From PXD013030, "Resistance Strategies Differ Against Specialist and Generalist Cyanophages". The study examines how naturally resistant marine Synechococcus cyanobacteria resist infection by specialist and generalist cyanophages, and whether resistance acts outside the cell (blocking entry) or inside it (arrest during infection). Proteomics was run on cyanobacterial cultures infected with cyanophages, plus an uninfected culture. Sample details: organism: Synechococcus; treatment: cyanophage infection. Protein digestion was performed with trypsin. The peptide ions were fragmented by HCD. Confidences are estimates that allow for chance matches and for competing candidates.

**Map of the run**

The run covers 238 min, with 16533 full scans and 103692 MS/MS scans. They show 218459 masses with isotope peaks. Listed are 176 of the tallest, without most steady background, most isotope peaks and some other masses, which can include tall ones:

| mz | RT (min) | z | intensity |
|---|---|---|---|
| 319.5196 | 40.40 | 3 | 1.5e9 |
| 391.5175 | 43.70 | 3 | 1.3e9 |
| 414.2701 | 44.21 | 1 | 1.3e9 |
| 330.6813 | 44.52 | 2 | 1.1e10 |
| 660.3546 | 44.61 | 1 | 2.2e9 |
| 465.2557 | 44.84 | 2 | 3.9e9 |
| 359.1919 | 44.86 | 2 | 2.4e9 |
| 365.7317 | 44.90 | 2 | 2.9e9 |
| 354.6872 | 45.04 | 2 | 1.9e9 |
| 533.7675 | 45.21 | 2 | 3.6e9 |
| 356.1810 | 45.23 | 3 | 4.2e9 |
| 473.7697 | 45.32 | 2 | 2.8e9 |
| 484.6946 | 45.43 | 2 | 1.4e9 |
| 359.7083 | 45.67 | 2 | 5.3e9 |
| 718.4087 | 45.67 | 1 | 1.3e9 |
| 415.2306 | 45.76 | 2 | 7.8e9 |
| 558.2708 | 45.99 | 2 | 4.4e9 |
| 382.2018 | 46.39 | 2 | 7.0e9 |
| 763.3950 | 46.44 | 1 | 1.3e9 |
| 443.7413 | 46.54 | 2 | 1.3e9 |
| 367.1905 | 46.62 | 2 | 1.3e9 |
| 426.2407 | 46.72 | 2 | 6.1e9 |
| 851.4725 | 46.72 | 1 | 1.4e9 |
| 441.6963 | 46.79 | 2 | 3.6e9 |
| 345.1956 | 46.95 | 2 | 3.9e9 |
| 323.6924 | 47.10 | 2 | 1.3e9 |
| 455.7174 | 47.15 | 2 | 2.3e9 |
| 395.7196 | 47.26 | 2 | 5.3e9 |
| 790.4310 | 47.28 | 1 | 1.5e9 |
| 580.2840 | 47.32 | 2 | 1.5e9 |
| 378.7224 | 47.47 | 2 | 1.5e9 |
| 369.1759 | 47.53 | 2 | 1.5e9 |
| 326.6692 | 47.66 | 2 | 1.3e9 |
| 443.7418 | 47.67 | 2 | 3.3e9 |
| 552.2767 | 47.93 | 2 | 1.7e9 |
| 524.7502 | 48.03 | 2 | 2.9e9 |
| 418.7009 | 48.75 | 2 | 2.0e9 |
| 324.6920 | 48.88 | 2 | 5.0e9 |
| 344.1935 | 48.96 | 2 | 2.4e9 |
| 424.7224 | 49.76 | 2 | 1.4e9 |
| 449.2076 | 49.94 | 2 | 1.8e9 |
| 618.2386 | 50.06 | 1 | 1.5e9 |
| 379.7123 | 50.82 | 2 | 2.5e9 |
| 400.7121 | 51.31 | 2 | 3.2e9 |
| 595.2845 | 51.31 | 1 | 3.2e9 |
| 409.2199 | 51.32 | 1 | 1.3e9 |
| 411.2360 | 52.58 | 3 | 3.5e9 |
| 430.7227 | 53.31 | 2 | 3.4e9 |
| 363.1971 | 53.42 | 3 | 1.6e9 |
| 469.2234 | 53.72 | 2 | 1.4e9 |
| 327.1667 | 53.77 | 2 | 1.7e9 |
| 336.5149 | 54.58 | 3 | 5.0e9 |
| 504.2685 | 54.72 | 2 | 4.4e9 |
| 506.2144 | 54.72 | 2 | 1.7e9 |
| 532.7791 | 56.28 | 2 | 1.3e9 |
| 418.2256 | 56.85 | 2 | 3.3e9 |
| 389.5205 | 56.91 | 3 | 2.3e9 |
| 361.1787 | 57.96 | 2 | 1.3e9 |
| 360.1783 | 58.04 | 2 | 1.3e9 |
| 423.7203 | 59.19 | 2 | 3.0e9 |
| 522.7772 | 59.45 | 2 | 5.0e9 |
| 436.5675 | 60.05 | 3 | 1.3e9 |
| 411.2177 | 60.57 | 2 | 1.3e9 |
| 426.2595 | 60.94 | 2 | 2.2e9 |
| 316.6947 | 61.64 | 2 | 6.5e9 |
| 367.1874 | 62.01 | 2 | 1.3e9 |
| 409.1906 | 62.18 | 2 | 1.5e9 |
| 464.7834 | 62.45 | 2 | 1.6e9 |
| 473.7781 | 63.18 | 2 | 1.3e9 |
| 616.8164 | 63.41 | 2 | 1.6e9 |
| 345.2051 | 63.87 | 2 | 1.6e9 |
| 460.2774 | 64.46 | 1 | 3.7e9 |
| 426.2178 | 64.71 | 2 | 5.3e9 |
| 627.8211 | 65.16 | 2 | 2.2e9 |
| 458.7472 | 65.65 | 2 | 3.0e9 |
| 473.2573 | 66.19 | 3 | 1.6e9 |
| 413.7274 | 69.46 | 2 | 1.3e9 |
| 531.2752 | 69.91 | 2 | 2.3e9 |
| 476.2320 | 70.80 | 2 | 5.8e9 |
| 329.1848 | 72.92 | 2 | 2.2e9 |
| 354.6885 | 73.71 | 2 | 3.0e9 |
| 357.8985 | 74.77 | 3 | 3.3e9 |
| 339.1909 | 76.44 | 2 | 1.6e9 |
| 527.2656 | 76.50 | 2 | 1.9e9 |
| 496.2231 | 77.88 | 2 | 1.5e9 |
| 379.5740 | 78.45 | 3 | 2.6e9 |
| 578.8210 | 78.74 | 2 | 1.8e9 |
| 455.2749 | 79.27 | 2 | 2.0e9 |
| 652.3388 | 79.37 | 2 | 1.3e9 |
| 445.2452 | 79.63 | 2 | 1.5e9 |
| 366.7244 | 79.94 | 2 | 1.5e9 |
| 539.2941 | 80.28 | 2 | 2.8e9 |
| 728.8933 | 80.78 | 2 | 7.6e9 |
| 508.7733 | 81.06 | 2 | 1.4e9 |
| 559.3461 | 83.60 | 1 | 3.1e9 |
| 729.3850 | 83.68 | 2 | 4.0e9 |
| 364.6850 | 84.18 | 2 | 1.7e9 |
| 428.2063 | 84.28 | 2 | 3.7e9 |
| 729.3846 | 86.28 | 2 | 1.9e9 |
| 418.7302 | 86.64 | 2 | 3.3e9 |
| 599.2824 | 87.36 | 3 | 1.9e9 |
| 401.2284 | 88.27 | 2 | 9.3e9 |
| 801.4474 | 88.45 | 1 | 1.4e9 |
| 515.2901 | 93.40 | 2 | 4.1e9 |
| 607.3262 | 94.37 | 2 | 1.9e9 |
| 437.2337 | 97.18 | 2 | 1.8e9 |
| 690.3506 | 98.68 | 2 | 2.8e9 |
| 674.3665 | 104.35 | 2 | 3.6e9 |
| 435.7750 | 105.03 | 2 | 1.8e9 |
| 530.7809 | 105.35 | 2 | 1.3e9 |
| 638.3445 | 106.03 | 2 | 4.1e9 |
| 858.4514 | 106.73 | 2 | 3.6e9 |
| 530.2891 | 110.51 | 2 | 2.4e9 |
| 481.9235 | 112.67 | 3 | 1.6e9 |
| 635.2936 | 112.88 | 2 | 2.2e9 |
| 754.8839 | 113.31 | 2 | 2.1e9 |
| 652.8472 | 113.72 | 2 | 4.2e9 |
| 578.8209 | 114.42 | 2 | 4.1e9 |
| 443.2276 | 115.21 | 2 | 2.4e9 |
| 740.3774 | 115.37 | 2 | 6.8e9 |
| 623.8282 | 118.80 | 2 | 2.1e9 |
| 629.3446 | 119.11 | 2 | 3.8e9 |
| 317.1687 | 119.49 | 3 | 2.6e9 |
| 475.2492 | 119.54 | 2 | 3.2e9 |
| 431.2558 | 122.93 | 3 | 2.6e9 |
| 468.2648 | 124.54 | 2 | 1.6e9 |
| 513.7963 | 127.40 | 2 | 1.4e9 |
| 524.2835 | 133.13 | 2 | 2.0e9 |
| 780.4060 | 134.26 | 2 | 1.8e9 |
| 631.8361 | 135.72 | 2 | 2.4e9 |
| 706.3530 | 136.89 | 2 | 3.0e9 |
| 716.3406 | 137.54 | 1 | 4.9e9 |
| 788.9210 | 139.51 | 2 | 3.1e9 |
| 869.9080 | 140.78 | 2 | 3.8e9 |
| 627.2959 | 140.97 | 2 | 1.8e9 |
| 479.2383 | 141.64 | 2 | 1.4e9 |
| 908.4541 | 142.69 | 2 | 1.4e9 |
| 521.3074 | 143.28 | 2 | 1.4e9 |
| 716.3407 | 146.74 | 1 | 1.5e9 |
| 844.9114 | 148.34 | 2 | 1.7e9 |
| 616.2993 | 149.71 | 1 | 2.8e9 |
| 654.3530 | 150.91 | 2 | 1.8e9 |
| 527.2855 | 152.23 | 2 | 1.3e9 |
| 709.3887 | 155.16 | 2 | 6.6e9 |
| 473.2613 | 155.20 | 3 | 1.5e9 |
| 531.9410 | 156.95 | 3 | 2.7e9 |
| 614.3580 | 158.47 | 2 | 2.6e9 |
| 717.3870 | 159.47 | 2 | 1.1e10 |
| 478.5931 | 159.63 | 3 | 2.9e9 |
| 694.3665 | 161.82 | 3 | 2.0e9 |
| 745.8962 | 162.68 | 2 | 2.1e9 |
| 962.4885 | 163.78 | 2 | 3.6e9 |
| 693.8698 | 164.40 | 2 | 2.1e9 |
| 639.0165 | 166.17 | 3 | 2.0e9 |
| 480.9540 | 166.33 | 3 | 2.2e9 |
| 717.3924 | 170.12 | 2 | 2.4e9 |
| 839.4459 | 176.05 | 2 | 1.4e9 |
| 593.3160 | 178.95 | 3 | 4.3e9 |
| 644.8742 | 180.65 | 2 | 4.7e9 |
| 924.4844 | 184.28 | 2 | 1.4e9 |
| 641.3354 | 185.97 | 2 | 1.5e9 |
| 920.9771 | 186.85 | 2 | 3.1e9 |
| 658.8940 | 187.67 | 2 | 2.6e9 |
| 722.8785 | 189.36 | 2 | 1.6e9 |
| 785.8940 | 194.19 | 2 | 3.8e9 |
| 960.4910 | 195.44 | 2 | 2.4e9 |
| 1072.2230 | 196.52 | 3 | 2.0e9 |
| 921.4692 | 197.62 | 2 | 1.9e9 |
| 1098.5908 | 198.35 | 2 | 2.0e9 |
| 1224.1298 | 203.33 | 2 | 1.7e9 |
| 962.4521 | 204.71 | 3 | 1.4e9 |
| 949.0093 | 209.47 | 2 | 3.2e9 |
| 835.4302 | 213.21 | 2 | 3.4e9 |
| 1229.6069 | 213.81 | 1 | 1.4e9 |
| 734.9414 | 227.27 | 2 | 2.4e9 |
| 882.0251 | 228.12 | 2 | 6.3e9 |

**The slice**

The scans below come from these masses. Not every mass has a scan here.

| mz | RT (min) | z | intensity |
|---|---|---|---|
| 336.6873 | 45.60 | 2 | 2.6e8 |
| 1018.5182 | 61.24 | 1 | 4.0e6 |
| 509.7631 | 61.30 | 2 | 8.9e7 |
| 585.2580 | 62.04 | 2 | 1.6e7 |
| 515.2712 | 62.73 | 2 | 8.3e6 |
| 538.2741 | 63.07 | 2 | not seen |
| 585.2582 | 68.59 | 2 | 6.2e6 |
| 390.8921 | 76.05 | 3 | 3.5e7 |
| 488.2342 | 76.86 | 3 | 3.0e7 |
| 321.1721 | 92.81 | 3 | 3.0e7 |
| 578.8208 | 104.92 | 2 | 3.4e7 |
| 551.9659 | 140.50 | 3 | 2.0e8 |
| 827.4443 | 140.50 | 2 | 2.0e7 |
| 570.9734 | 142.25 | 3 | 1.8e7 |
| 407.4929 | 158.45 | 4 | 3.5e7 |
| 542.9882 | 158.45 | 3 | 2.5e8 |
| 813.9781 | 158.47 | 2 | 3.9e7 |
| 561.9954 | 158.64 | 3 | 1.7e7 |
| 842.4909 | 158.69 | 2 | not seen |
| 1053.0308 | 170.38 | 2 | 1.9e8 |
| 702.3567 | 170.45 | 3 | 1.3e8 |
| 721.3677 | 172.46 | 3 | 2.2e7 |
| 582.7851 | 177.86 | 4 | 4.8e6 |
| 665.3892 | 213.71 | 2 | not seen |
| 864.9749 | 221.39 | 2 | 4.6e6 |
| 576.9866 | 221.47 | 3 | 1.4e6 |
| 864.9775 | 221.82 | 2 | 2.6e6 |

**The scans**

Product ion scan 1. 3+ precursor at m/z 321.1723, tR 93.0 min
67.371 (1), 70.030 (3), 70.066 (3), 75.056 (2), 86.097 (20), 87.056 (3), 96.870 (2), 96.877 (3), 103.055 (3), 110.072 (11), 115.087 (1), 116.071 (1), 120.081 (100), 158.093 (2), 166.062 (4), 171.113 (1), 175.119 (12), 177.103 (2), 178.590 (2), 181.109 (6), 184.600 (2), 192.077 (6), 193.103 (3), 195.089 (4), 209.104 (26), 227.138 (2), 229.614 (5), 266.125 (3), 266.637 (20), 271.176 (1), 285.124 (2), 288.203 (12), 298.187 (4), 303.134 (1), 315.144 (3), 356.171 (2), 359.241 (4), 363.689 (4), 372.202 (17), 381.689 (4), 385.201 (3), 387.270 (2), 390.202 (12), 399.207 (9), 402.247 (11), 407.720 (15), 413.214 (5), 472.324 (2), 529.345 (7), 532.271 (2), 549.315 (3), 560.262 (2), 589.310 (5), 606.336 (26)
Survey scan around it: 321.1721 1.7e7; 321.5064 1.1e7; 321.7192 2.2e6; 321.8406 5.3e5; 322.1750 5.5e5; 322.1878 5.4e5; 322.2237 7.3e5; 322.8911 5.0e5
Peaks accounted for: none
Likeliest peptide: unassigned

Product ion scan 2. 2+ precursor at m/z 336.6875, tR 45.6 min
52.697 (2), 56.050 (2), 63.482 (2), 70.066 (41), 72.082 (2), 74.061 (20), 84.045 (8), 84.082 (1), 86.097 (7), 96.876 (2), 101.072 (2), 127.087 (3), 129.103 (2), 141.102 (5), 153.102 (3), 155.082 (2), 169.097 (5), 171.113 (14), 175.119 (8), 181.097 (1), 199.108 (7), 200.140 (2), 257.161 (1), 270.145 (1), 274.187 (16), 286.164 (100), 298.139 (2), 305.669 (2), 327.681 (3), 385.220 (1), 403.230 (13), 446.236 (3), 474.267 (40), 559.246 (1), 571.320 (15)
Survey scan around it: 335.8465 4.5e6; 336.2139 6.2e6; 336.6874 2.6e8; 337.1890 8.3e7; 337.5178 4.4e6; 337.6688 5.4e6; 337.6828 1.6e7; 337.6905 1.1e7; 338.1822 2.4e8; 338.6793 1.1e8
Peaks accounted for: none
Likeliest peptide: no reliable match

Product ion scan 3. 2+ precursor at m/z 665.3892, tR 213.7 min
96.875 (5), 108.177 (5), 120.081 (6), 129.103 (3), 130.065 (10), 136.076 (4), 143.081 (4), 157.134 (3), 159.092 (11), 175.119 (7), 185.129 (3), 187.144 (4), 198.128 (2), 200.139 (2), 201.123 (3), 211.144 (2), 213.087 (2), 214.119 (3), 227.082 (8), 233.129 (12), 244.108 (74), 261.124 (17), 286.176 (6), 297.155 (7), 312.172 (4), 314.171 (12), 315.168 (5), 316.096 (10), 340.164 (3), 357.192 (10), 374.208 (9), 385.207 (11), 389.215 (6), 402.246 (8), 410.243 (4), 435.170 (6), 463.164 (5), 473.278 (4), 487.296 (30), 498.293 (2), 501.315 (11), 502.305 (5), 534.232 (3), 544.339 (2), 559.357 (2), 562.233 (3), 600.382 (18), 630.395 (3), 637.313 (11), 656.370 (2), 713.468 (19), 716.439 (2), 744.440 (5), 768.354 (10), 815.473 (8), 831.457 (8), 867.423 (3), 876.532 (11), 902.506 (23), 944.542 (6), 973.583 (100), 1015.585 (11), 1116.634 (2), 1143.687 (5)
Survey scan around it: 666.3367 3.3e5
Peaks accounted for: y1 +R 175.119; y4 +GGL 402.246; y5 +V 501.315; y6 +V 600.382; y7 +I 713.468; y8 +Y 876.532; y9 +P 973.583; y9++ 487.296; y11 +GI 1143.687; b2 +WG 244.108; b3 +I 357.192; internal IP 211.144; internal PY-CO 233.129; internal PY 261.124; internal IPY 374.208; internal PYIV 473.278; imm(Y) 136.076; imm(W) 159.092
Likeliest peptide: WGIPYIVVGGLR
Estimated probability: 99%
Apparently also in the isolation window: AAATISANASAIIR/2 at m/z 665.38, with b2 143.081; b3 214.119; b4 315.168; y5 559.357; y6 630.395; y7 744.440; y8 815.473; y9 902.506; y10 1015.585; y11 1116.634

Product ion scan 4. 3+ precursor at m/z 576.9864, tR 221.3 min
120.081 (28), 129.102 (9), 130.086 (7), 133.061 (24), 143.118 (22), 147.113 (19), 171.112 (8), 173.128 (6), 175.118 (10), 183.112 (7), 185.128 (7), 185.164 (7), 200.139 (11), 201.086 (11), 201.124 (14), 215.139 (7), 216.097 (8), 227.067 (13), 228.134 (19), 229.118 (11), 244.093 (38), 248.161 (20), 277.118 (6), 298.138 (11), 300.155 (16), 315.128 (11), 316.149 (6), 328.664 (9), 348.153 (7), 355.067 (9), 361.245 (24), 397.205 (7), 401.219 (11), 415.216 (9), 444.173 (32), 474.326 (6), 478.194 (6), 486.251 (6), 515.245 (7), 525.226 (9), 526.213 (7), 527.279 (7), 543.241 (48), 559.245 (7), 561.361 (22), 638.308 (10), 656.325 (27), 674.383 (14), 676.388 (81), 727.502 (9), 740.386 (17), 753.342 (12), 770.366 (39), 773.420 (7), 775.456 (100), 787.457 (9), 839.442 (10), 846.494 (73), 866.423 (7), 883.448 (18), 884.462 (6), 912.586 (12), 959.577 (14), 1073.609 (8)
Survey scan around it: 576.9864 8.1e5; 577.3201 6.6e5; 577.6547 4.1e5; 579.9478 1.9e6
Peaks accounted for: y1 +K 147.113; y2 +T 248.161; y3 +I 361.245; y4 +I 474.326; y5 +S 561.361; y6 +D 676.388; y7 +V 775.456; y8 +A 846.494; y9 +L 959.577; b2 +DQ 244.093; b3 +A 315.128; b4 +E 444.173; b5 +V 543.241; b6 +L 656.325; b7 +N 770.366; b8 +L 883.448; y1-H2O 129.102; y1-NH3 130.086; b2-NH3 227.067; b5-H2O 525.226; b5-NH3 526.213; b6-H2O 638.308; b7-NH3 753.342; b8-NH3 866.423; a2 216.097; a5 515.245; internal AV-CO 143.118; internal AV 171.112; internal SI-CO 173.128; internal SI-H2O 183.112; internal LA 185.128; internal LN-CO 200.139; internal AE 201.086; internal SI 201.124; internal IT 215.139; internal LN 228.134; internal EV 229.118; internal DSI-H2O 298.138; internal AEV 300.155; internal DSI 316.149; internal VDSI 415.216
Likeliest peptide: DQAEVLNLAVDSIITK
Estimated probability: 99%

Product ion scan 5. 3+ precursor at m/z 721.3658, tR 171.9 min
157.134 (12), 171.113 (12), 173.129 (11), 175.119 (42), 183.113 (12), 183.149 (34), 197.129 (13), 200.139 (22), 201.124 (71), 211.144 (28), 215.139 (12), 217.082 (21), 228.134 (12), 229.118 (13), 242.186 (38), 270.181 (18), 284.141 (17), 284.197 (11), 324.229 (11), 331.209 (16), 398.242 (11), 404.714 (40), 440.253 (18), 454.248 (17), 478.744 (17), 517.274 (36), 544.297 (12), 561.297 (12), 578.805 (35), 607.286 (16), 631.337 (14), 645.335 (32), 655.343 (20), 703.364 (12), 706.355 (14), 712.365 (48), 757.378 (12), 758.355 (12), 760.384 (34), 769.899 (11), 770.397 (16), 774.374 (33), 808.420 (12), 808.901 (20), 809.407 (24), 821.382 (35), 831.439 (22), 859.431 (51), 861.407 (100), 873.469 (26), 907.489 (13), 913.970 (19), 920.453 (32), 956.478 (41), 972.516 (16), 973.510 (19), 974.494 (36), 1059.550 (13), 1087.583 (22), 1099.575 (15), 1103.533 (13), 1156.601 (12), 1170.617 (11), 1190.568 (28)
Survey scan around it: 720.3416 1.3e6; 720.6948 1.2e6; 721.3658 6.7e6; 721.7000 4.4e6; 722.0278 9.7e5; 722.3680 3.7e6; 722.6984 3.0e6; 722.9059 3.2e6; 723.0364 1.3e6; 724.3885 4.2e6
Peaks accounted for: y1 +R 175.119; y3 +GV 331.209; y5 +GE 517.274; y6 +Q 645.335; y7 +E 774.374; y8 +S 861.407; y9 +I 974.494; y10 +E 1103.533; y11 +S 1190.568; b2 +[Carbamidomethyl]-VL 270.181; b3 +Q 398.242; b5 +QE 655.343; b6 +G 712.365; b7 +F 859.431; b8 +I 972.516; b9 +S 1059.550; y9-H2O 956.478; y9-H2O++ 478.744; a2 242.186; a7 831.439; internal IS-CO 173.129; internal IS-H2O 183.113; internal IS 201.124; internal SE 217.082
Likeliest peptide: [Carbamidomethyl]-VLQQEGFISEISEQGEGVR
Estimated probability: 70%
Lower-ranked matches: something unlisted - 30%

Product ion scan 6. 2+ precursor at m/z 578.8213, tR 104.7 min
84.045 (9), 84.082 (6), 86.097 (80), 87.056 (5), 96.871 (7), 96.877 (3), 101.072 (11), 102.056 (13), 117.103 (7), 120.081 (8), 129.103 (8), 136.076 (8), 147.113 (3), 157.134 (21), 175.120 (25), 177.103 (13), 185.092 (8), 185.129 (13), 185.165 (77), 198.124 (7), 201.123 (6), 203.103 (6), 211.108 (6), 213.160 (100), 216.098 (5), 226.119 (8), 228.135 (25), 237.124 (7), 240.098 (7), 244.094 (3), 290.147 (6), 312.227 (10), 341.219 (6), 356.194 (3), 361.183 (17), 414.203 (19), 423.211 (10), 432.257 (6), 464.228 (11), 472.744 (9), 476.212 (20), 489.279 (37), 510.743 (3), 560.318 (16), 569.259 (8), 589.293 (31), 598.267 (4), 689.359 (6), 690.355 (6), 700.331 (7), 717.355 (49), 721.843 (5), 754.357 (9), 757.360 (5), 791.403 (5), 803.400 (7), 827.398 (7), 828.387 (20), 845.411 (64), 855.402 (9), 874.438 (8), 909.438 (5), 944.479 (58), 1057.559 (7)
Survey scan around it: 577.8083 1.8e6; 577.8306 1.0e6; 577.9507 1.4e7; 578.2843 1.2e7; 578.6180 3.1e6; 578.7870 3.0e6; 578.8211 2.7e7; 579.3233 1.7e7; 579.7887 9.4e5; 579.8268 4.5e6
Peaks accounted for: y1 +R 175.120; y2 +D 290.147; y3 +A 361.183; y4 +D 476.212; y5 +L 589.293; y6 +Q 717.355; y7 +Q 845.411; y7++ 423.211; y8 +V 944.479; y8++ 472.744; y9 +L 1057.559; b2 +VL 213.160; b3 +V 312.227; y6-NH3 700.331; y7-H2O 827.398; y7-NH3 828.387; y7-H2O++ 414.203; y8-NH3++ 464.228; a2 185.165; internal VQ 228.135; internal LVQ 341.219; internal VQQ 356.194; imm(Q-NH3) 84.045; imm(L/I) 86.097; imm(Q) 101.072
Likeliest peptide: VLVQQLDADR
Estimated probability: 99%

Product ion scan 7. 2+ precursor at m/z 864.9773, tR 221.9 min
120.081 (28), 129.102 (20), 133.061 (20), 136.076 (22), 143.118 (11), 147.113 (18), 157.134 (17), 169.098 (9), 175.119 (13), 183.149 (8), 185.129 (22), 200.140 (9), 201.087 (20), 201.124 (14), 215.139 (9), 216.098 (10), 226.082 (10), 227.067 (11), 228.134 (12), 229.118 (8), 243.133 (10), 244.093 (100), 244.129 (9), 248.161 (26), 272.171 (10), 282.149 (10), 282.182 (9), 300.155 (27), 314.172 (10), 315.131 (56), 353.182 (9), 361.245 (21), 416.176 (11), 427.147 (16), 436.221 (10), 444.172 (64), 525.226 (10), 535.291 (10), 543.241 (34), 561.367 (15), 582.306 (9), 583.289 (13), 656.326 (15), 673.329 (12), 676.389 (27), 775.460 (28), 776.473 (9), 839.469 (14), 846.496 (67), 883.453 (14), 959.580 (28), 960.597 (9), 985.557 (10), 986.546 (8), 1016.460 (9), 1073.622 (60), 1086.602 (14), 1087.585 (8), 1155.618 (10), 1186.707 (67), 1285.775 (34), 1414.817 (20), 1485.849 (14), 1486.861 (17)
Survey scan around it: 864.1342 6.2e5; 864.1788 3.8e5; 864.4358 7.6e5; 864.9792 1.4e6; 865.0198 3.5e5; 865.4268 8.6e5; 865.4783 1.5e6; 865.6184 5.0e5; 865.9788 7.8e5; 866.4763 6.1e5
The same neutral mass as scan 4, at another charge. Shared peaks include scan 4's y1, y2, y3, y5, y6, y7, y8 and y9.
Peaks accounted for: y1 +K 147.113; y2 +T 248.161; y3 +I 361.245; y5 +SI 561.367; y6 +D 676.389; y7 +V 775.460; y8 +A 846.496; y9 +L 959.580; y10 +N 1073.622; y11 +L 1186.707; y12 +V 1285.775; y13 +E 1414.817; y14 +A 1485.849; b2 +DQ 244.093; b3 +A 315.131; b4 +E 444.172; b5 +V 543.241; b6 +L 656.326; b8 +NL 883.453; y1-H2O 129.102; b2-H2O 226.082; b2-NH3 227.067; b4-NH3 427.147; b5-H2O 525.226; a2 216.098; a4 416.176; internal LA-CO 157.134; internal LA 185.129; internal LN-CO 200.140; internal AE 201.087; internal SI 201.124; internal IT 215.139; internal LN 228.134; internal EV 229.118; internal AEV 300.155; y14 M+1 1486.861
Likeliest peptide: DQAEVLNLAVDSIITK
Estimated probability: 99%

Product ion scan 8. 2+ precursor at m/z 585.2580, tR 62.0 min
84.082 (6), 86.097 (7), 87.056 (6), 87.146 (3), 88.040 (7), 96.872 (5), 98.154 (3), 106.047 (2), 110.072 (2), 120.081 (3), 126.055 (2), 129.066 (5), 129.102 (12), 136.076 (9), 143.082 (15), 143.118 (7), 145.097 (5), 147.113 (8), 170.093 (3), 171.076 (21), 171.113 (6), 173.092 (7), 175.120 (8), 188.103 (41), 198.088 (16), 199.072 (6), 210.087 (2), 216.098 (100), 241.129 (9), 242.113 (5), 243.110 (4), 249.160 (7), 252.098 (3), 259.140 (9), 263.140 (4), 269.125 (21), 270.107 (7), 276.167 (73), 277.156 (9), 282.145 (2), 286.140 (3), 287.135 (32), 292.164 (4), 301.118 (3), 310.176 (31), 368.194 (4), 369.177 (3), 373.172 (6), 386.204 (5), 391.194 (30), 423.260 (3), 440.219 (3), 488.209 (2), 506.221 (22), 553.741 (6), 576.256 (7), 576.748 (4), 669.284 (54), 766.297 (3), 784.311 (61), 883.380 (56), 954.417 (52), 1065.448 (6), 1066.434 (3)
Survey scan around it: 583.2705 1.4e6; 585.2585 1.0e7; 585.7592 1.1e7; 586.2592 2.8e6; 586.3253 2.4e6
Peaks accounted for: y1 +R 175.120; y2 +T 276.167; y3 +D 391.194; y4 +N[Deamidated] 506.221; y5 +Y 669.284; y6 +D 784.311; y7 +V 883.380; y8 +A 954.417; b2 +NT 216.098; b3 +A 287.135; b4 +V 386.204; y4-H2O 488.209; y6-H2O 766.297; b2-H2O 198.088; b2-NH3 199.072; b3-H2O 269.125; b3-NH3 270.107; b4-H2O 368.194; b4-NH3 369.177; a1 87.056; a2 188.103; a3 259.140; prec-H2O++ 576.256; prec-NH3++ 576.748; internal AV-CO 143.118; internal TA-CO 145.097; internal AV 171.113; internal TA 173.092; internal AVD 286.140; imm(D) 88.040; imm(Y) 136.076
Likeliest peptide: NTAVDYN[Deamidated]DTR
Estimated probability: 99%

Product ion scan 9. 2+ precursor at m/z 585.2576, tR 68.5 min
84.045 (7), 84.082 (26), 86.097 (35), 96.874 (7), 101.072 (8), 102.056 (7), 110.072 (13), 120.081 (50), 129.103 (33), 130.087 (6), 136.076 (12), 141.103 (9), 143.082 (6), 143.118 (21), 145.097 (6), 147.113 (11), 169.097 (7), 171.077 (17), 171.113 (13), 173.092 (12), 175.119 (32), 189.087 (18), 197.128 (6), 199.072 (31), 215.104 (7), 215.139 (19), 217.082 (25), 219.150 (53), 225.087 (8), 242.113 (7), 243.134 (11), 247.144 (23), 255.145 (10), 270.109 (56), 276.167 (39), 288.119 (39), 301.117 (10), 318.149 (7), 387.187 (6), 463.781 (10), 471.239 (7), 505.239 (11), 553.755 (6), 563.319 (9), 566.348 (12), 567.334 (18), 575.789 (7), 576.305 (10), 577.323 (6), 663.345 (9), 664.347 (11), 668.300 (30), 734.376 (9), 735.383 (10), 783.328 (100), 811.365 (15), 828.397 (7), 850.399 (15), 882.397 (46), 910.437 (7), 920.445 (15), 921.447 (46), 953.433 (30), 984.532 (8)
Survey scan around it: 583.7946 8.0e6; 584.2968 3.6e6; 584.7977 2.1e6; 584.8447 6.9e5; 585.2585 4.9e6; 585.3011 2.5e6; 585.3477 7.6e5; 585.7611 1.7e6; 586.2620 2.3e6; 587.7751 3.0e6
Peaks accounted for: y1 +R 175.119; y2 +T 276.167; y4 +ND 505.239; y5 +Y 668.300; y6 +D 783.328; y7 +V 882.397; y8 +A 953.433; b2 +N[Deamidated]T 217.082; b3 +A 288.119; b4 +V 387.187; b2-H2O 199.072; b3-H2O 270.109; a2 189.087; internal AV-CO 143.118; internal TA-CO 145.097; internal AV 171.113; internal TA 173.092; internal VD 215.104; imm(Y) 136.076
Likeliest peptide: N[Deamidated]TAVDYNDTR
Estimated probability: 98%

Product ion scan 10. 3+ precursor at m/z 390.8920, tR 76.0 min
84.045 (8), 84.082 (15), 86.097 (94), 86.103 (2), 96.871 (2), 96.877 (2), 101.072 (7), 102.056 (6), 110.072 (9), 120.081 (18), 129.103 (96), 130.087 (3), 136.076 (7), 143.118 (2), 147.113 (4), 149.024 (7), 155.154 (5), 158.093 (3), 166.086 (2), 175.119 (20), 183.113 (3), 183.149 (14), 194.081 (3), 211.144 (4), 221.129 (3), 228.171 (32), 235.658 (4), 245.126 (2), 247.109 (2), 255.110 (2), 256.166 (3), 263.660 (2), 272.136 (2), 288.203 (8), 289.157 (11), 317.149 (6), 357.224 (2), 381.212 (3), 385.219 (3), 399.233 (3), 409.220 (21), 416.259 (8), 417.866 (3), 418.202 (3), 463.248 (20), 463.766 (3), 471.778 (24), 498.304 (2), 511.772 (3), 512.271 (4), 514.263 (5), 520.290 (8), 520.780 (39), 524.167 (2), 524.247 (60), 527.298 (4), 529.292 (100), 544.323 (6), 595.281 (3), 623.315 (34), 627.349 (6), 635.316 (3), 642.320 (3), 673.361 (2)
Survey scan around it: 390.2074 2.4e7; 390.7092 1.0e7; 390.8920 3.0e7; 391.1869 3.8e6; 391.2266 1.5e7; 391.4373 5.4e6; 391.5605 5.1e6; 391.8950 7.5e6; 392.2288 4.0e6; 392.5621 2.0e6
Peaks accounted for: y1 +R 175.119; y2 +L 288.203; y3 +Q 416.259; y4 +Q 544.323; y5 +E 673.361; y7++ +RI 471.778; y8++ +D 529.292; b3 +IDR 385.219; b4 +I 498.304; b5 +E 627.349; y1-NH3 158.093; y3-NH3 399.233; y4-NH3 527.298; y8-H2O++ 520.290; y8-NH3++ 520.780; a3 357.224; internal DR 272.136; internal DRIE 514.263; imm(E-H2O) 84.045; imm(L/I) 86.097; imm(Q) 101.072; imm(E) 102.056
Likeliest peptide: IDRIEQQLR
Estimated probability: 99%

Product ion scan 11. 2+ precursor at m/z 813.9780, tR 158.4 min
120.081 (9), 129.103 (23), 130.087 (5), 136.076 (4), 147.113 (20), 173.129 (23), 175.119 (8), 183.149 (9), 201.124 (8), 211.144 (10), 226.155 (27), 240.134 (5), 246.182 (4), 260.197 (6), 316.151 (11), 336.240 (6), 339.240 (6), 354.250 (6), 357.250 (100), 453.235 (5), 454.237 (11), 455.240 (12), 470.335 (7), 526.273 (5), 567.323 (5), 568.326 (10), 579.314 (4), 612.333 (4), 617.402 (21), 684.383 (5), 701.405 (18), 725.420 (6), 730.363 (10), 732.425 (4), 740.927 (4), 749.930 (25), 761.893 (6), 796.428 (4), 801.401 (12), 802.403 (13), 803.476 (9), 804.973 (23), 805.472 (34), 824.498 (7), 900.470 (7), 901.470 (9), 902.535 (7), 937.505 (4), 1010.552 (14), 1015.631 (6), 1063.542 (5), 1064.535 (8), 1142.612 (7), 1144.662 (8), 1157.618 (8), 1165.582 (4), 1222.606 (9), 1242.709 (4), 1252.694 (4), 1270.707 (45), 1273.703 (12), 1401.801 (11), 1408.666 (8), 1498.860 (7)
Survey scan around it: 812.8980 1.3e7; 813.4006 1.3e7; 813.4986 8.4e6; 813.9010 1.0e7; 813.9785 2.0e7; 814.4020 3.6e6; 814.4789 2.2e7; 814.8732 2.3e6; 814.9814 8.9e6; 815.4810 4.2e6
Peaks accounted for: y1 +K 147.113; y2 +L 260.197; y3 +P 357.250; y4 +L 470.335; y5 +F 617.402; y6 +D 732.425; y8 +VA 902.535; y10 +EL 1144.662; y11 +E 1273.703; y12 +K 1401.801; y12++ 701.405; y13 +P 1498.860; y13++ 749.930; b2 +KP 226.155; b3 +K 354.250; b5 +EE 612.333; b6 +L 725.420; b9 +VAD 1010.552; b10 +F 1157.618; b10++ 579.314; b11 +L 1270.707; b12++ +P 684.383; b13++ +L 740.927; y1-H2O 129.103; y1-NH3 130.087; y3-H2O 339.240; b3-H2O 336.240; b11-H2O 1252.694; a11 1242.709; prec-H2O++ 804.973; prec-NH3++ 805.472; internal LP-CO 183.149; internal LP 211.144; imm(F) 120.081
Likeliest peptide: KPKEELVADFLPLK
Estimated probability: 99%

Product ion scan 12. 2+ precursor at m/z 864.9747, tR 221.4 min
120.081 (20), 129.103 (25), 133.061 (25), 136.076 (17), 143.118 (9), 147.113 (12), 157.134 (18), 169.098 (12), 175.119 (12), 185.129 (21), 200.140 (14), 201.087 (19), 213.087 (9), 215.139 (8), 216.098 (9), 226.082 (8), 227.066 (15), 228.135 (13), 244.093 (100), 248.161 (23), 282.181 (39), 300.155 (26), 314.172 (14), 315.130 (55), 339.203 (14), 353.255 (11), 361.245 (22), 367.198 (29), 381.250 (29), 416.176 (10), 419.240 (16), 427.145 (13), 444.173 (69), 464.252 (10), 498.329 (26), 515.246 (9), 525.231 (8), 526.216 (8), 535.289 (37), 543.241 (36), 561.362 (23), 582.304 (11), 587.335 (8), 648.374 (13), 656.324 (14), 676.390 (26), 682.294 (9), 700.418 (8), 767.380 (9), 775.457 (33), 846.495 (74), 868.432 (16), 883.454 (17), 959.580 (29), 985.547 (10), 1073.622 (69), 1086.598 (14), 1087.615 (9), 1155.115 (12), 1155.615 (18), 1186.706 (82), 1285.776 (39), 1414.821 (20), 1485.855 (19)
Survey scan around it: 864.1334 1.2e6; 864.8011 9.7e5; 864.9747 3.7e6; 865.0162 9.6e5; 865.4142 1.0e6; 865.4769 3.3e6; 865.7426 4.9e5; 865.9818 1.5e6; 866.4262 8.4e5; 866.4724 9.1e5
The same neutral mass as scan 4, at another charge and at about the same time. Recurring here: scan 4's y1, y2, y3, y5, y6, y7, y8 and y9.
Peaks accounted for: y1 +K 147.113; y2 +T 248.161; y3 +I 361.245; y5 +SI 561.362; y6 +D 676.390; y7 +V 775.457; y8 +A 846.495; y9 +L 959.580; y10 +N 1073.622; y11 +L 1186.706; y12 +V 1285.776; y13 +E 1414.821; y14 +A 1485.855; b2 +DQ 244.093; b3 +A 315.130; b4 +E 444.173; b5 +V 543.241; b6 +L 656.324; b8 +NL 883.454; y1-H2O 129.103; b2-H2O 226.082; b2-NH3 227.066; b4-NH3 427.145; b5-H2O 525.231; b5-NH3 526.216; a2 216.098; a4 416.176; a5 515.246; internal LA-CO 157.134; internal LA 185.129; internal LN-CO 200.140; internal AE 201.087; internal IT 215.139; internal LN 228.135; internal AEV 300.155
Likeliest peptide: DQAEVLNLAVDSIITK
Estimated probability: 99%

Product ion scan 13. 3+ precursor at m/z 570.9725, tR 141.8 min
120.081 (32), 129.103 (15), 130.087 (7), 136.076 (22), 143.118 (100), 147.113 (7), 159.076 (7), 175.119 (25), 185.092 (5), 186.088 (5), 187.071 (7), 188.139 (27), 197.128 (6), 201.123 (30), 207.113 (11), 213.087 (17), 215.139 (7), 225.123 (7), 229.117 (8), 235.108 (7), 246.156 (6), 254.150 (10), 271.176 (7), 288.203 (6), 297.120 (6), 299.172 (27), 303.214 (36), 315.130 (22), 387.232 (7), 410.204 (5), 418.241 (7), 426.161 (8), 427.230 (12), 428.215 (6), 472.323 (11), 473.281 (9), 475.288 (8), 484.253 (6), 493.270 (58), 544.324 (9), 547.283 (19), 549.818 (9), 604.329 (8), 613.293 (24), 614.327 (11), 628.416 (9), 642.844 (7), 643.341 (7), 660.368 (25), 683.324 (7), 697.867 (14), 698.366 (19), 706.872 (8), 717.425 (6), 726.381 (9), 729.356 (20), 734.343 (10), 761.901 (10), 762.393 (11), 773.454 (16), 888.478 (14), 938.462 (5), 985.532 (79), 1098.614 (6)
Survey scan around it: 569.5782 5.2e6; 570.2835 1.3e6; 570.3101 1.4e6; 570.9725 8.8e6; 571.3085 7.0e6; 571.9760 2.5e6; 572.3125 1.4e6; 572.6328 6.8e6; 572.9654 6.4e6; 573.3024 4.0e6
Peaks accounted for: y1 +R 175.119; y2 +K 303.214; y3 +D 418.241; y4 +E 547.283; y5 +L 660.368; y6 +I 773.454; y6++ 387.232; y7 +D 888.478; y8 +P 985.532; y8++ 493.270; y9 +I 1098.614; y10++ +E 614.327; y11++ +G 642.844; y12++ +Q 706.872; b2 +[Carbamidomethyl]-IQ 299.172; b3 +Q 427.230; b4 +G 484.253; b5 +E 613.293; b6 +I 726.381; b8 +PD 938.462; y5-NH3 643.341; y12-H2O++ 697.867; y12-NH3++ 698.366; y13-H2O++ 761.901; y13-NH3++ 762.393; b3-NH3 410.204; a1 143.118; a2 271.176; internal GE-CO 159.076; internal PD-CO 185.092; internal QG 186.088; internal GE 187.071; internal DI-CO 201.123; internal PD 213.087; internal DI 229.117; internal QGE-H2O 297.120; internal QGE 315.130; internal QGEI 428.215; internal PDILED 683.324
Likeliest peptide: [Carbamidomethyl]-IQQGEIPDILEDKR
Estimated probability: 70%
Lower-ranked matches: something unlisted - 30%

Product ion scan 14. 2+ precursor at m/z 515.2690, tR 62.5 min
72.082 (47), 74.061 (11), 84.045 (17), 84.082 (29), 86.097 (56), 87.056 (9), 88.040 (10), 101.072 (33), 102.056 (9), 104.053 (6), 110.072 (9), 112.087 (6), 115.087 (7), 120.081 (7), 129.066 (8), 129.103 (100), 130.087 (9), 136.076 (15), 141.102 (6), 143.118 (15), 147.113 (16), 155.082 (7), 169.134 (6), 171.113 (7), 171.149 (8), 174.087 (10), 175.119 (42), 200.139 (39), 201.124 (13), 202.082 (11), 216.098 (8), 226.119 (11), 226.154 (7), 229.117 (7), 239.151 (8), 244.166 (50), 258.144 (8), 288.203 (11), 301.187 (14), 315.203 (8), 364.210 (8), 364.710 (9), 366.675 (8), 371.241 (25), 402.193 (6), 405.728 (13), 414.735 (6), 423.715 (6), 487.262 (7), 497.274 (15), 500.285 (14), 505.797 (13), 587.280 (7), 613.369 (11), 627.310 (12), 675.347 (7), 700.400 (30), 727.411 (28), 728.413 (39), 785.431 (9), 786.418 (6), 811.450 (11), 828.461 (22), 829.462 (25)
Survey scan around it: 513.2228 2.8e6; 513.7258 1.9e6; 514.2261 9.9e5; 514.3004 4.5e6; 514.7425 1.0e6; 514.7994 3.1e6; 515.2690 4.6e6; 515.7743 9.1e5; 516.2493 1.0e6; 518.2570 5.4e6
Peaks accounted for: y1 +R 175.119; y3 +PV 371.241; y4 +E 500.285; y5 +L 613.369; y6 +S 700.400; y7 +Q 828.461; y7++ 414.735; b2 +NS 202.082; y7-H2O++ 405.728; a1 87.056; a2 174.087; imm(V) 72.082; imm(E-H2O) 84.045; imm(L/I) 86.097; imm(Q) 101.072; imm(E) 102.056; imm(R-NH3) 112.087
Likeliest peptide: NSQSLEPVR
Estimated probability: 99%

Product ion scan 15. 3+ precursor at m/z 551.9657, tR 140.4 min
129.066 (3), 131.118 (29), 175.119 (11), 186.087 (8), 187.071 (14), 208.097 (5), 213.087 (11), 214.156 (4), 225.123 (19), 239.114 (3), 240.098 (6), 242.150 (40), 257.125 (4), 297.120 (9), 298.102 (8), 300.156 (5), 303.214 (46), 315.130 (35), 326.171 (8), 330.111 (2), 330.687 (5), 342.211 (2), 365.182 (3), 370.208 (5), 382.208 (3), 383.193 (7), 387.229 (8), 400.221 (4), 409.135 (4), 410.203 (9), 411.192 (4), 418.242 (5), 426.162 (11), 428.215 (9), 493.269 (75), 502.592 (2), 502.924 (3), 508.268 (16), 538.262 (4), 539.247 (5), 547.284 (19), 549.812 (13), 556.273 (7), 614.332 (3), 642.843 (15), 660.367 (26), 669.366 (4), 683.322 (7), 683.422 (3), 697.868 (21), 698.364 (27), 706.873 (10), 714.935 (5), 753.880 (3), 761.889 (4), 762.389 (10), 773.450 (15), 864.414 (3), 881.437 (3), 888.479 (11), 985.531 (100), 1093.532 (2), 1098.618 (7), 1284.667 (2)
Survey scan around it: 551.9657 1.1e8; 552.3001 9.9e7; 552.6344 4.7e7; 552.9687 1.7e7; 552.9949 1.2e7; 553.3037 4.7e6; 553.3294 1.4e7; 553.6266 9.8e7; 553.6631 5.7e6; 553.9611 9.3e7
Peaks accounted for: y1 +R 175.119; y2 +K 303.214; y3 +D 418.242; y4 +E 547.284; y5 +L 660.367; y5++ 330.687; y6 +I 773.450; y6++ 387.229; y7 +D 888.479; y8 +P 985.531; y8++ 493.269; y9 +I 1098.618; y9++ 549.812; y10++ +E 614.332; y11++ +G 642.843; y12++ +Q 706.873; b2 +IQ 242.150; b3 +Q 370.208; b5 +GE 556.273; b8 +IPD 881.437; y12-H2O++ 697.868; y12-NH3++ 698.364; y13-NH3++ 762.389; b2-NH3 225.123; b4-NH3 410.203; b5-H2O 538.262; b5-NH3 539.247; b8-NH3 864.414; a2 214.156; a3 342.211; internal QG 186.087; internal GE 187.071; internal PD 213.087; internal QQ 257.125; internal QGE-H2O 297.120; internal GEI 300.156; internal QGE 315.130; internal IPD 326.171; internal QGEI 428.215; internal PDILED 683.322
Likeliest peptide: IQQGEIPDILEDKR
Estimated probability: 99%

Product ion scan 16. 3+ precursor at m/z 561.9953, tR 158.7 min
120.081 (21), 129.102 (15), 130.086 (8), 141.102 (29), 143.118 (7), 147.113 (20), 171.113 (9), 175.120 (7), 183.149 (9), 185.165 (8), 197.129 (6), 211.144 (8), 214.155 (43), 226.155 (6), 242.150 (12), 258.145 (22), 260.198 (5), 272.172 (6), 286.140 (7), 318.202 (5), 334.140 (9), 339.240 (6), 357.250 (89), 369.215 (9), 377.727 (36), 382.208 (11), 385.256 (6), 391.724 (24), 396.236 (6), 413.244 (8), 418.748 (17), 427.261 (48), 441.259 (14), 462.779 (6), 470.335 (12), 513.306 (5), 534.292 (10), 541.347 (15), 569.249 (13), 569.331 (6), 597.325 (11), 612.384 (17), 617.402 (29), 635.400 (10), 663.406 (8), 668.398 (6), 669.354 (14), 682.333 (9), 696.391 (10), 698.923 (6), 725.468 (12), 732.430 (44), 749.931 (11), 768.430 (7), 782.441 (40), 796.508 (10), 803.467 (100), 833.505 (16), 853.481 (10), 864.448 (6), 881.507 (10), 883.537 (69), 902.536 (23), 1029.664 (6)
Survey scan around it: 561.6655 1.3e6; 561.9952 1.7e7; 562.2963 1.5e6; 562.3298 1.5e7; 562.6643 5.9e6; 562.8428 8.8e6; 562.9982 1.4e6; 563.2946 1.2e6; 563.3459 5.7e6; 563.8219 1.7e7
Peaks accounted for: y1 +K 147.113; y2 +L 260.198; y3 +P 357.250; y4 +L 470.335; y5 +F 617.402; y6 +D 732.430; y7 +A 803.467; y8 +V 902.536; b2 +KP 226.155; b5 +K[Carbamidomethyl]EE 669.354; b6 +L 782.441; b6++ 391.724; b7 +V 881.507; b7++ 441.259; b9++ +AD 534.292; y1-H2O 129.102; y1-NH3 130.086; y3-H2O 339.240; internal VA-CO 143.118; internal VA 171.113; internal LP-CO 183.149; internal LP 211.144; internal VAD 286.140; internal ADF 334.140; imm(F) 120.081
Likeliest peptide: KPK[Carbamidomethyl]EELVADFLPLK
Estimated probability: 25%
Lower-ranked matches: [Carbamidomethyl]-KPKEELVADFLPLK - 15%; KPKEE[Carbamidomethyl]LVADFLPLK - 15%; K[Carbamidomethyl]PKEELVADFLPLK - 10%; something unlisted - 35%
Same sequence; the site is what is uncertain.

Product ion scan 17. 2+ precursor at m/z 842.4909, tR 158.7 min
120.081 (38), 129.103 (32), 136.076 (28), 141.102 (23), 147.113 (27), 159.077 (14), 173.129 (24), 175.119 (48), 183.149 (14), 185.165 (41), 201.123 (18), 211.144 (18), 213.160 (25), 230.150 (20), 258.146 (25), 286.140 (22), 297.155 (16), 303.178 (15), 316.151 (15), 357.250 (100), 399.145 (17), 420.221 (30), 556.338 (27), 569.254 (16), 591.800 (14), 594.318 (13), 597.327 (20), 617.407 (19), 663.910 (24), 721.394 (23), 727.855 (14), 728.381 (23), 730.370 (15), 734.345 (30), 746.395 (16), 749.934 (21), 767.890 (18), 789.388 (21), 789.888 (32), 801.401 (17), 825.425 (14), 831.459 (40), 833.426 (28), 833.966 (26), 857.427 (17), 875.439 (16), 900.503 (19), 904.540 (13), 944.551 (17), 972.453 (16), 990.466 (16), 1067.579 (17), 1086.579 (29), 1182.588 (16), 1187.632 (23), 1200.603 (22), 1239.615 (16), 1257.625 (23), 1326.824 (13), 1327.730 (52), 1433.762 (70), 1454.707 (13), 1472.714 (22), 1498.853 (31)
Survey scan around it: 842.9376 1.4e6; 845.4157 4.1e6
Peaks accounted for: none
Likeliest peptide: unidentified

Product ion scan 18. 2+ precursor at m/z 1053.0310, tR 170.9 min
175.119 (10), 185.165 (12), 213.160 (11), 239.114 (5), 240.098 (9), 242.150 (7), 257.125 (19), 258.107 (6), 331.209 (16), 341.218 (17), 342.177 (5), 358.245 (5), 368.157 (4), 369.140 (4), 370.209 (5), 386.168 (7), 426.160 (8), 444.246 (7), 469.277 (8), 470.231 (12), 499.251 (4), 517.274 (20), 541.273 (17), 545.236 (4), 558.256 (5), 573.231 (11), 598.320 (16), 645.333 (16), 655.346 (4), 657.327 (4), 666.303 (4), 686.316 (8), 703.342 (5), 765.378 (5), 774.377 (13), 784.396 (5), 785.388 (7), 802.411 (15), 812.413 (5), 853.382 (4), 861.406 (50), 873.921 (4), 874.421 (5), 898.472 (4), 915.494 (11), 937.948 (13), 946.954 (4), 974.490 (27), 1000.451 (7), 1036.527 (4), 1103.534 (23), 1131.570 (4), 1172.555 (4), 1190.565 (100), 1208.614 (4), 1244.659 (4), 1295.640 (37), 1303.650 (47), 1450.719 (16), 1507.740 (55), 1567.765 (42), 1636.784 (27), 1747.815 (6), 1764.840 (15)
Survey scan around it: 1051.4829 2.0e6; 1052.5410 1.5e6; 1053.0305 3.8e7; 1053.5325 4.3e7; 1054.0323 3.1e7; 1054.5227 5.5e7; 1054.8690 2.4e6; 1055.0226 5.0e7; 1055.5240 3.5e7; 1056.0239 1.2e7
Peaks accounted for: y1 +R 175.119; y3 +GV 331.209; y5 +GE 517.274; y6 +Q 645.333; y7 +E 774.377; y8 +S 861.406; y9 +I 974.490; y10 +E 1103.534; y11 +S 1190.565; y12 +I 1303.650; y13 +F 1450.719; y14 +G 1507.740; y15 +E 1636.784; y16 +Q 1764.840; y17++ +Q 946.954; b2 +VL 213.160; b3 +Q 341.218; b4 +Q 469.277; b5 +E 598.320; b6 +G 655.346; b7 +F 802.411; b8 +I 915.494; b10 +SE 1131.570; b11 +I 1244.659; y11-H2O 1172.555; y16-NH3 1747.815; y16-H2O++ 873.921; y17-H2O++ 937.948; b7-H2O 784.396; b7-NH3 785.388; b8-NH3 898.472; a2 185.165; internal QE-H2O 240.098; internal LQ 242.150; internal QQ 257.125; internal QE 258.107; internal QQE-H2O 368.157; internal LQQ 370.209; internal QQE 386.168; internal LQQE 499.251; y16-H2O++ M+1 874.421
Likeliest peptide: VLQQEGFISEISEQGEGVR
Estimated probability: 99%

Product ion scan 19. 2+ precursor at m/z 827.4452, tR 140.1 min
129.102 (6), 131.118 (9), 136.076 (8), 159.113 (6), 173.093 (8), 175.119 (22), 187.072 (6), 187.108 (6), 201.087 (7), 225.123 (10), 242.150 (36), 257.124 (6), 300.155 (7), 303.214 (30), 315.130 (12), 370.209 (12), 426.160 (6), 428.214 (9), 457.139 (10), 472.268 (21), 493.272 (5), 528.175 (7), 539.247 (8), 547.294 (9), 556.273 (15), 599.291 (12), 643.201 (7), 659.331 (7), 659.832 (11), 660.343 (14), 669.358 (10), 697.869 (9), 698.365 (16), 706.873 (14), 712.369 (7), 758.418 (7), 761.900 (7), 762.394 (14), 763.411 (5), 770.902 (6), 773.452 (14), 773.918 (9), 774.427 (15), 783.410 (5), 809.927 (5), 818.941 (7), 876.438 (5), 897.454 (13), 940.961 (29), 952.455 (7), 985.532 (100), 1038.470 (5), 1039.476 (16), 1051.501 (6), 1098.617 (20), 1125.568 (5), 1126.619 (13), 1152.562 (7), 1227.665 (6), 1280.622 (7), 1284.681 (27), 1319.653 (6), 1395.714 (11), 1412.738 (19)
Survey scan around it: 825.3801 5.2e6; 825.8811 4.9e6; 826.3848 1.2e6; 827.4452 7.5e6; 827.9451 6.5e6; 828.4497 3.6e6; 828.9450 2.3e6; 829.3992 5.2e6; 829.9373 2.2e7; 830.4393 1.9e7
The same neutral mass as scan 15, in a different charge state and at about the same time. Recurring here: that scan's b5, y1, y2, y6, y8, y8++, y9 and y12++.
Peaks accounted for: y1 +R 175.119; y2 +K 303.214; y6 773.452; y8 +PD 985.532; y8++ 493.272; y9 +I 1098.617; y10 +E 1227.665; y11 +G 1284.681; y12 +Q 1412.738; y12++ 706.873; y13++ +Q 770.902; b2 +IQ 242.150; b3 +Q 370.209; b5 +GE 556.273; b6 +I 669.358; y12-NH3 1395.714; y12-H2O++ 697.869; y12-NH3++ 698.365; y13-H2O++ 761.900; y13-NH3++ 762.394; b2-NH3 225.123; b5-NH3 539.247; internal GE 187.072; internal QQ 257.124; internal GEI 300.155; internal QGE 315.130; internal QGEI 428.214
Likeliest peptide: IQQGEIPDILEDKR
Estimated probability: 99%

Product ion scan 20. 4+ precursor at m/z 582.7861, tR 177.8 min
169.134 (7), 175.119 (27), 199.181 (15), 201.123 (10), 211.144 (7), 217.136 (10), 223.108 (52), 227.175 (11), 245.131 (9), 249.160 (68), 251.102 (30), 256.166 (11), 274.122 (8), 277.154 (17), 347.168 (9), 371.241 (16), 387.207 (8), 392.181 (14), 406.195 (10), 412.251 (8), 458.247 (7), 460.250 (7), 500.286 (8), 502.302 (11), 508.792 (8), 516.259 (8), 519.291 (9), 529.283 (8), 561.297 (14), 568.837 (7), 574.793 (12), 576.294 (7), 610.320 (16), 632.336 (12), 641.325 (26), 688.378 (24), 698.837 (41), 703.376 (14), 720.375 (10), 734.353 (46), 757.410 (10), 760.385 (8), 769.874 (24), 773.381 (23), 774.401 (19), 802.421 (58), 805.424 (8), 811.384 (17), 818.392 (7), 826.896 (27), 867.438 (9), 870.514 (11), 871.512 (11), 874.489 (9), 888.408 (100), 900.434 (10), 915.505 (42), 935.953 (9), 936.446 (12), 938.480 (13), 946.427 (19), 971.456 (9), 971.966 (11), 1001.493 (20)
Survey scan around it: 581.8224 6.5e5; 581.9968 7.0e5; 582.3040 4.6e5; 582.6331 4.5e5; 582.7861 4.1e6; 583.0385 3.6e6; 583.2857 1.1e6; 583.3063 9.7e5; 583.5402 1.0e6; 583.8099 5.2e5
Peaks accounted for: y1 +R 175.119; y6++ 412.251; y10++ 641.325; y11++ +D 698.837; y12++ +A 734.353; y13++ +A 769.874; y14++ +N 826.896; y15++ +F 900.434; y16++ +A 935.953; y17++ +A 971.456; b3 +AAL 256.166; b4 +M 387.207; b5 +A 458.247; b6 +A 529.283; y14-NH3++ 818.392; internal MAA 274.122; internal MDRL 516.259
Likeliest peptide: AALMAAFNAADDPMDRLEIHR
Estimated probability: 99%
Apparently also in the isolation window: LKITDDALVAAATLGDR/3 at m/z 581.66, with y3 347.168; y4 460.250; y5 561.297; y6 632.336; y7 703.376; b7 757.410

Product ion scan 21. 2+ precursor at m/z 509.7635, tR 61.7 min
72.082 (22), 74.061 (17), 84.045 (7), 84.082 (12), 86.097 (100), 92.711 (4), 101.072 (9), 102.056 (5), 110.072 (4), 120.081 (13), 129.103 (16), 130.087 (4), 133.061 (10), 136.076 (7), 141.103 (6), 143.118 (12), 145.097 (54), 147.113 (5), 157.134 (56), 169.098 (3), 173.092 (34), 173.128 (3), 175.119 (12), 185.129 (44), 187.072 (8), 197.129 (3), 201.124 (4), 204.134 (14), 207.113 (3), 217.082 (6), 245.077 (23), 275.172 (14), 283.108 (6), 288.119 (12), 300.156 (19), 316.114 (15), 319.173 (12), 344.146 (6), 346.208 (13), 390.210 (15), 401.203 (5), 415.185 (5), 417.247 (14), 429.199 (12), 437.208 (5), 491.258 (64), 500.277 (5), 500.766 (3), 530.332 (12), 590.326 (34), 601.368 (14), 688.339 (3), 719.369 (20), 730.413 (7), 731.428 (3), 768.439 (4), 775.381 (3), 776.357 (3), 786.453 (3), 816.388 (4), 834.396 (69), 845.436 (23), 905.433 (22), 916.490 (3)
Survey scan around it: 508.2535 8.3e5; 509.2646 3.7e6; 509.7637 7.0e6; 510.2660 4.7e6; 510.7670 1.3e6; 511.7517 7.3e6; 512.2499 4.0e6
Peaks accounted for: y1 +R 175.119; y3 +GS 319.173; y4 +A 390.210; y5 +T 491.258; y6 +V 590.326; y7 +E 719.369; y8 +D 834.396; y9 +A 905.433; b2 +LA 185.129; b3 +D 300.156; b4 +E 429.199; y8-H2O 816.388; a2 157.134; a4 401.203; internal TA-CO 145.097; internal TA 173.092; internal VT-CO 173.128; internal AD 187.072; internal VT 201.124; internal DE-CO 217.082; internal DE 245.077; internal ADE 316.114; internal DEV 344.146; internal ADEV 415.185; imm(V) 72.082; imm(T) 74.061; imm(E-H2O) 84.045; imm(L/I) 86.097; imm(E) 102.056
Likeliest peptide: LADEVTAGSR
Estimated probability: 99%

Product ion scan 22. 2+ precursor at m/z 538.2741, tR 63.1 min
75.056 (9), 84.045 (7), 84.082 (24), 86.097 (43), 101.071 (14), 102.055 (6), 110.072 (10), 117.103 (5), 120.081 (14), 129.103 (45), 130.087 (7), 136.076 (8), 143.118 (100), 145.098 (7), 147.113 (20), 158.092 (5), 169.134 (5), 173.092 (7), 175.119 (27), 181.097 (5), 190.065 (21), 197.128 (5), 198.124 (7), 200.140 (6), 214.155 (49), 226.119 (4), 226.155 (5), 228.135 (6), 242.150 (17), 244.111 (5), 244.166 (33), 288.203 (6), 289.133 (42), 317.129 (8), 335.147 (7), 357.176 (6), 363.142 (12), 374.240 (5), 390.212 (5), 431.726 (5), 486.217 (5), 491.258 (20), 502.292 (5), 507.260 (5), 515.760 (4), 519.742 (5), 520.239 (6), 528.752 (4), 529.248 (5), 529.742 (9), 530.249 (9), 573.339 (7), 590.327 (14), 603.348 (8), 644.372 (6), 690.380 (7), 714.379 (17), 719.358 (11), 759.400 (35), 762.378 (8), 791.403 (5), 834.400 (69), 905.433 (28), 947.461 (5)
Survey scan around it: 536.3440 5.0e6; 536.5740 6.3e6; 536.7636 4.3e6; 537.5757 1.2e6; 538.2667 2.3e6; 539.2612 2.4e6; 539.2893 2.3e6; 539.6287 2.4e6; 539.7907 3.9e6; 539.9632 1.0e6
Compared with scan 21, this peptide measures about 57.02 Da heavier. Recurring here: that scan's y1, y4, y5, y6, y7, y8 and y9. Moved by the same mass: that scan's b2 to 242.150, b3 to 357.176, b4 to 486.217.
Peaks accounted for: y1 +R 175.119; y4 +AGS 390.212; y5 +T 491.258; y6 +V 590.327; y7 +E 719.358; y8 +D 834.400; y9 +A 905.433; b2 +[Carbamidomethyl]-LA 242.150; b3 +D 357.176; b4 +E 486.217; y1-NH3 158.092; a1 143.118; a2 214.155; internal TA-CO 145.098; internal TA 173.092; imm(E-H2O) 84.045; imm(L/I) 86.097; imm(E) 102.055
Likeliest peptide: [Carbamidomethyl]-LADEVTAGSR
Estimated probability: 80%
Lower-ranked matches: something unlisted - 20%

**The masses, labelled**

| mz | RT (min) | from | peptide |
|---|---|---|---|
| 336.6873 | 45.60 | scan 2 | not assigned |
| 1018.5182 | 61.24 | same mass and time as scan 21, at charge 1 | LADEVTAGSR |
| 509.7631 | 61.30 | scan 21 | LADEVTAGSR |
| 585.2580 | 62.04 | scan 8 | NTAVDYN[Deamidated]DTR |
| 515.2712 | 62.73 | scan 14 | NSQSLEPVR |
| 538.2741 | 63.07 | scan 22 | [Carbamidomethyl]-LADEVTAGSR (uncertain) |
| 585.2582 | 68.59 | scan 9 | N[Deamidated]TAVDYNDTR |
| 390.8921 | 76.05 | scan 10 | IDRIEQQLR |
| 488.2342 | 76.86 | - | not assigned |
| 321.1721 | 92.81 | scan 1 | not assigned |
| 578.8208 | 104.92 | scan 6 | VLVQQLDADR |
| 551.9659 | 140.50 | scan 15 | IQQGEIPDILEDKR |
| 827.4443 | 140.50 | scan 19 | IQQGEIPDILEDKR |
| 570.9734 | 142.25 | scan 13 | [Carbamidomethyl]-IQQGEIPDILEDKR (uncertain) |
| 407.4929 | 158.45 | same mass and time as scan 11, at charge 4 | KPKEELVADFLPLK |
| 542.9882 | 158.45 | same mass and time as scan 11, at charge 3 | KPKEELVADFLPLK |
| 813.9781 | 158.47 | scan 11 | KPKEELVADFLPLK |
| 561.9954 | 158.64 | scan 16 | KPK[Carbamidomethyl]EELVADFLPLK (only a guess) |
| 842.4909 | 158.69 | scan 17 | not assigned |
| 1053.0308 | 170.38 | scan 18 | VLQQEGFISEISEQGEGVR |
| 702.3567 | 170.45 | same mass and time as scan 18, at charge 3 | VLQQEGFISEISEQGEGVR |
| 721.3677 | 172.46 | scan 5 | [Carbamidomethyl]-VLQQEGFISEISEQGEGVR (uncertain) |
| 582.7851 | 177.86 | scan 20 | AALMAAFNAADDPMDRLEIHR |
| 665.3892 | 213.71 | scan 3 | WGIPYIVVGGLR |
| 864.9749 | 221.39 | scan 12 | DQAEVLNLAVDSIITK |
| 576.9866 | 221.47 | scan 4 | DQAEVLNLAVDSIITK |
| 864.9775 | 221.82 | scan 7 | DQAEVLNLAVDSIITK |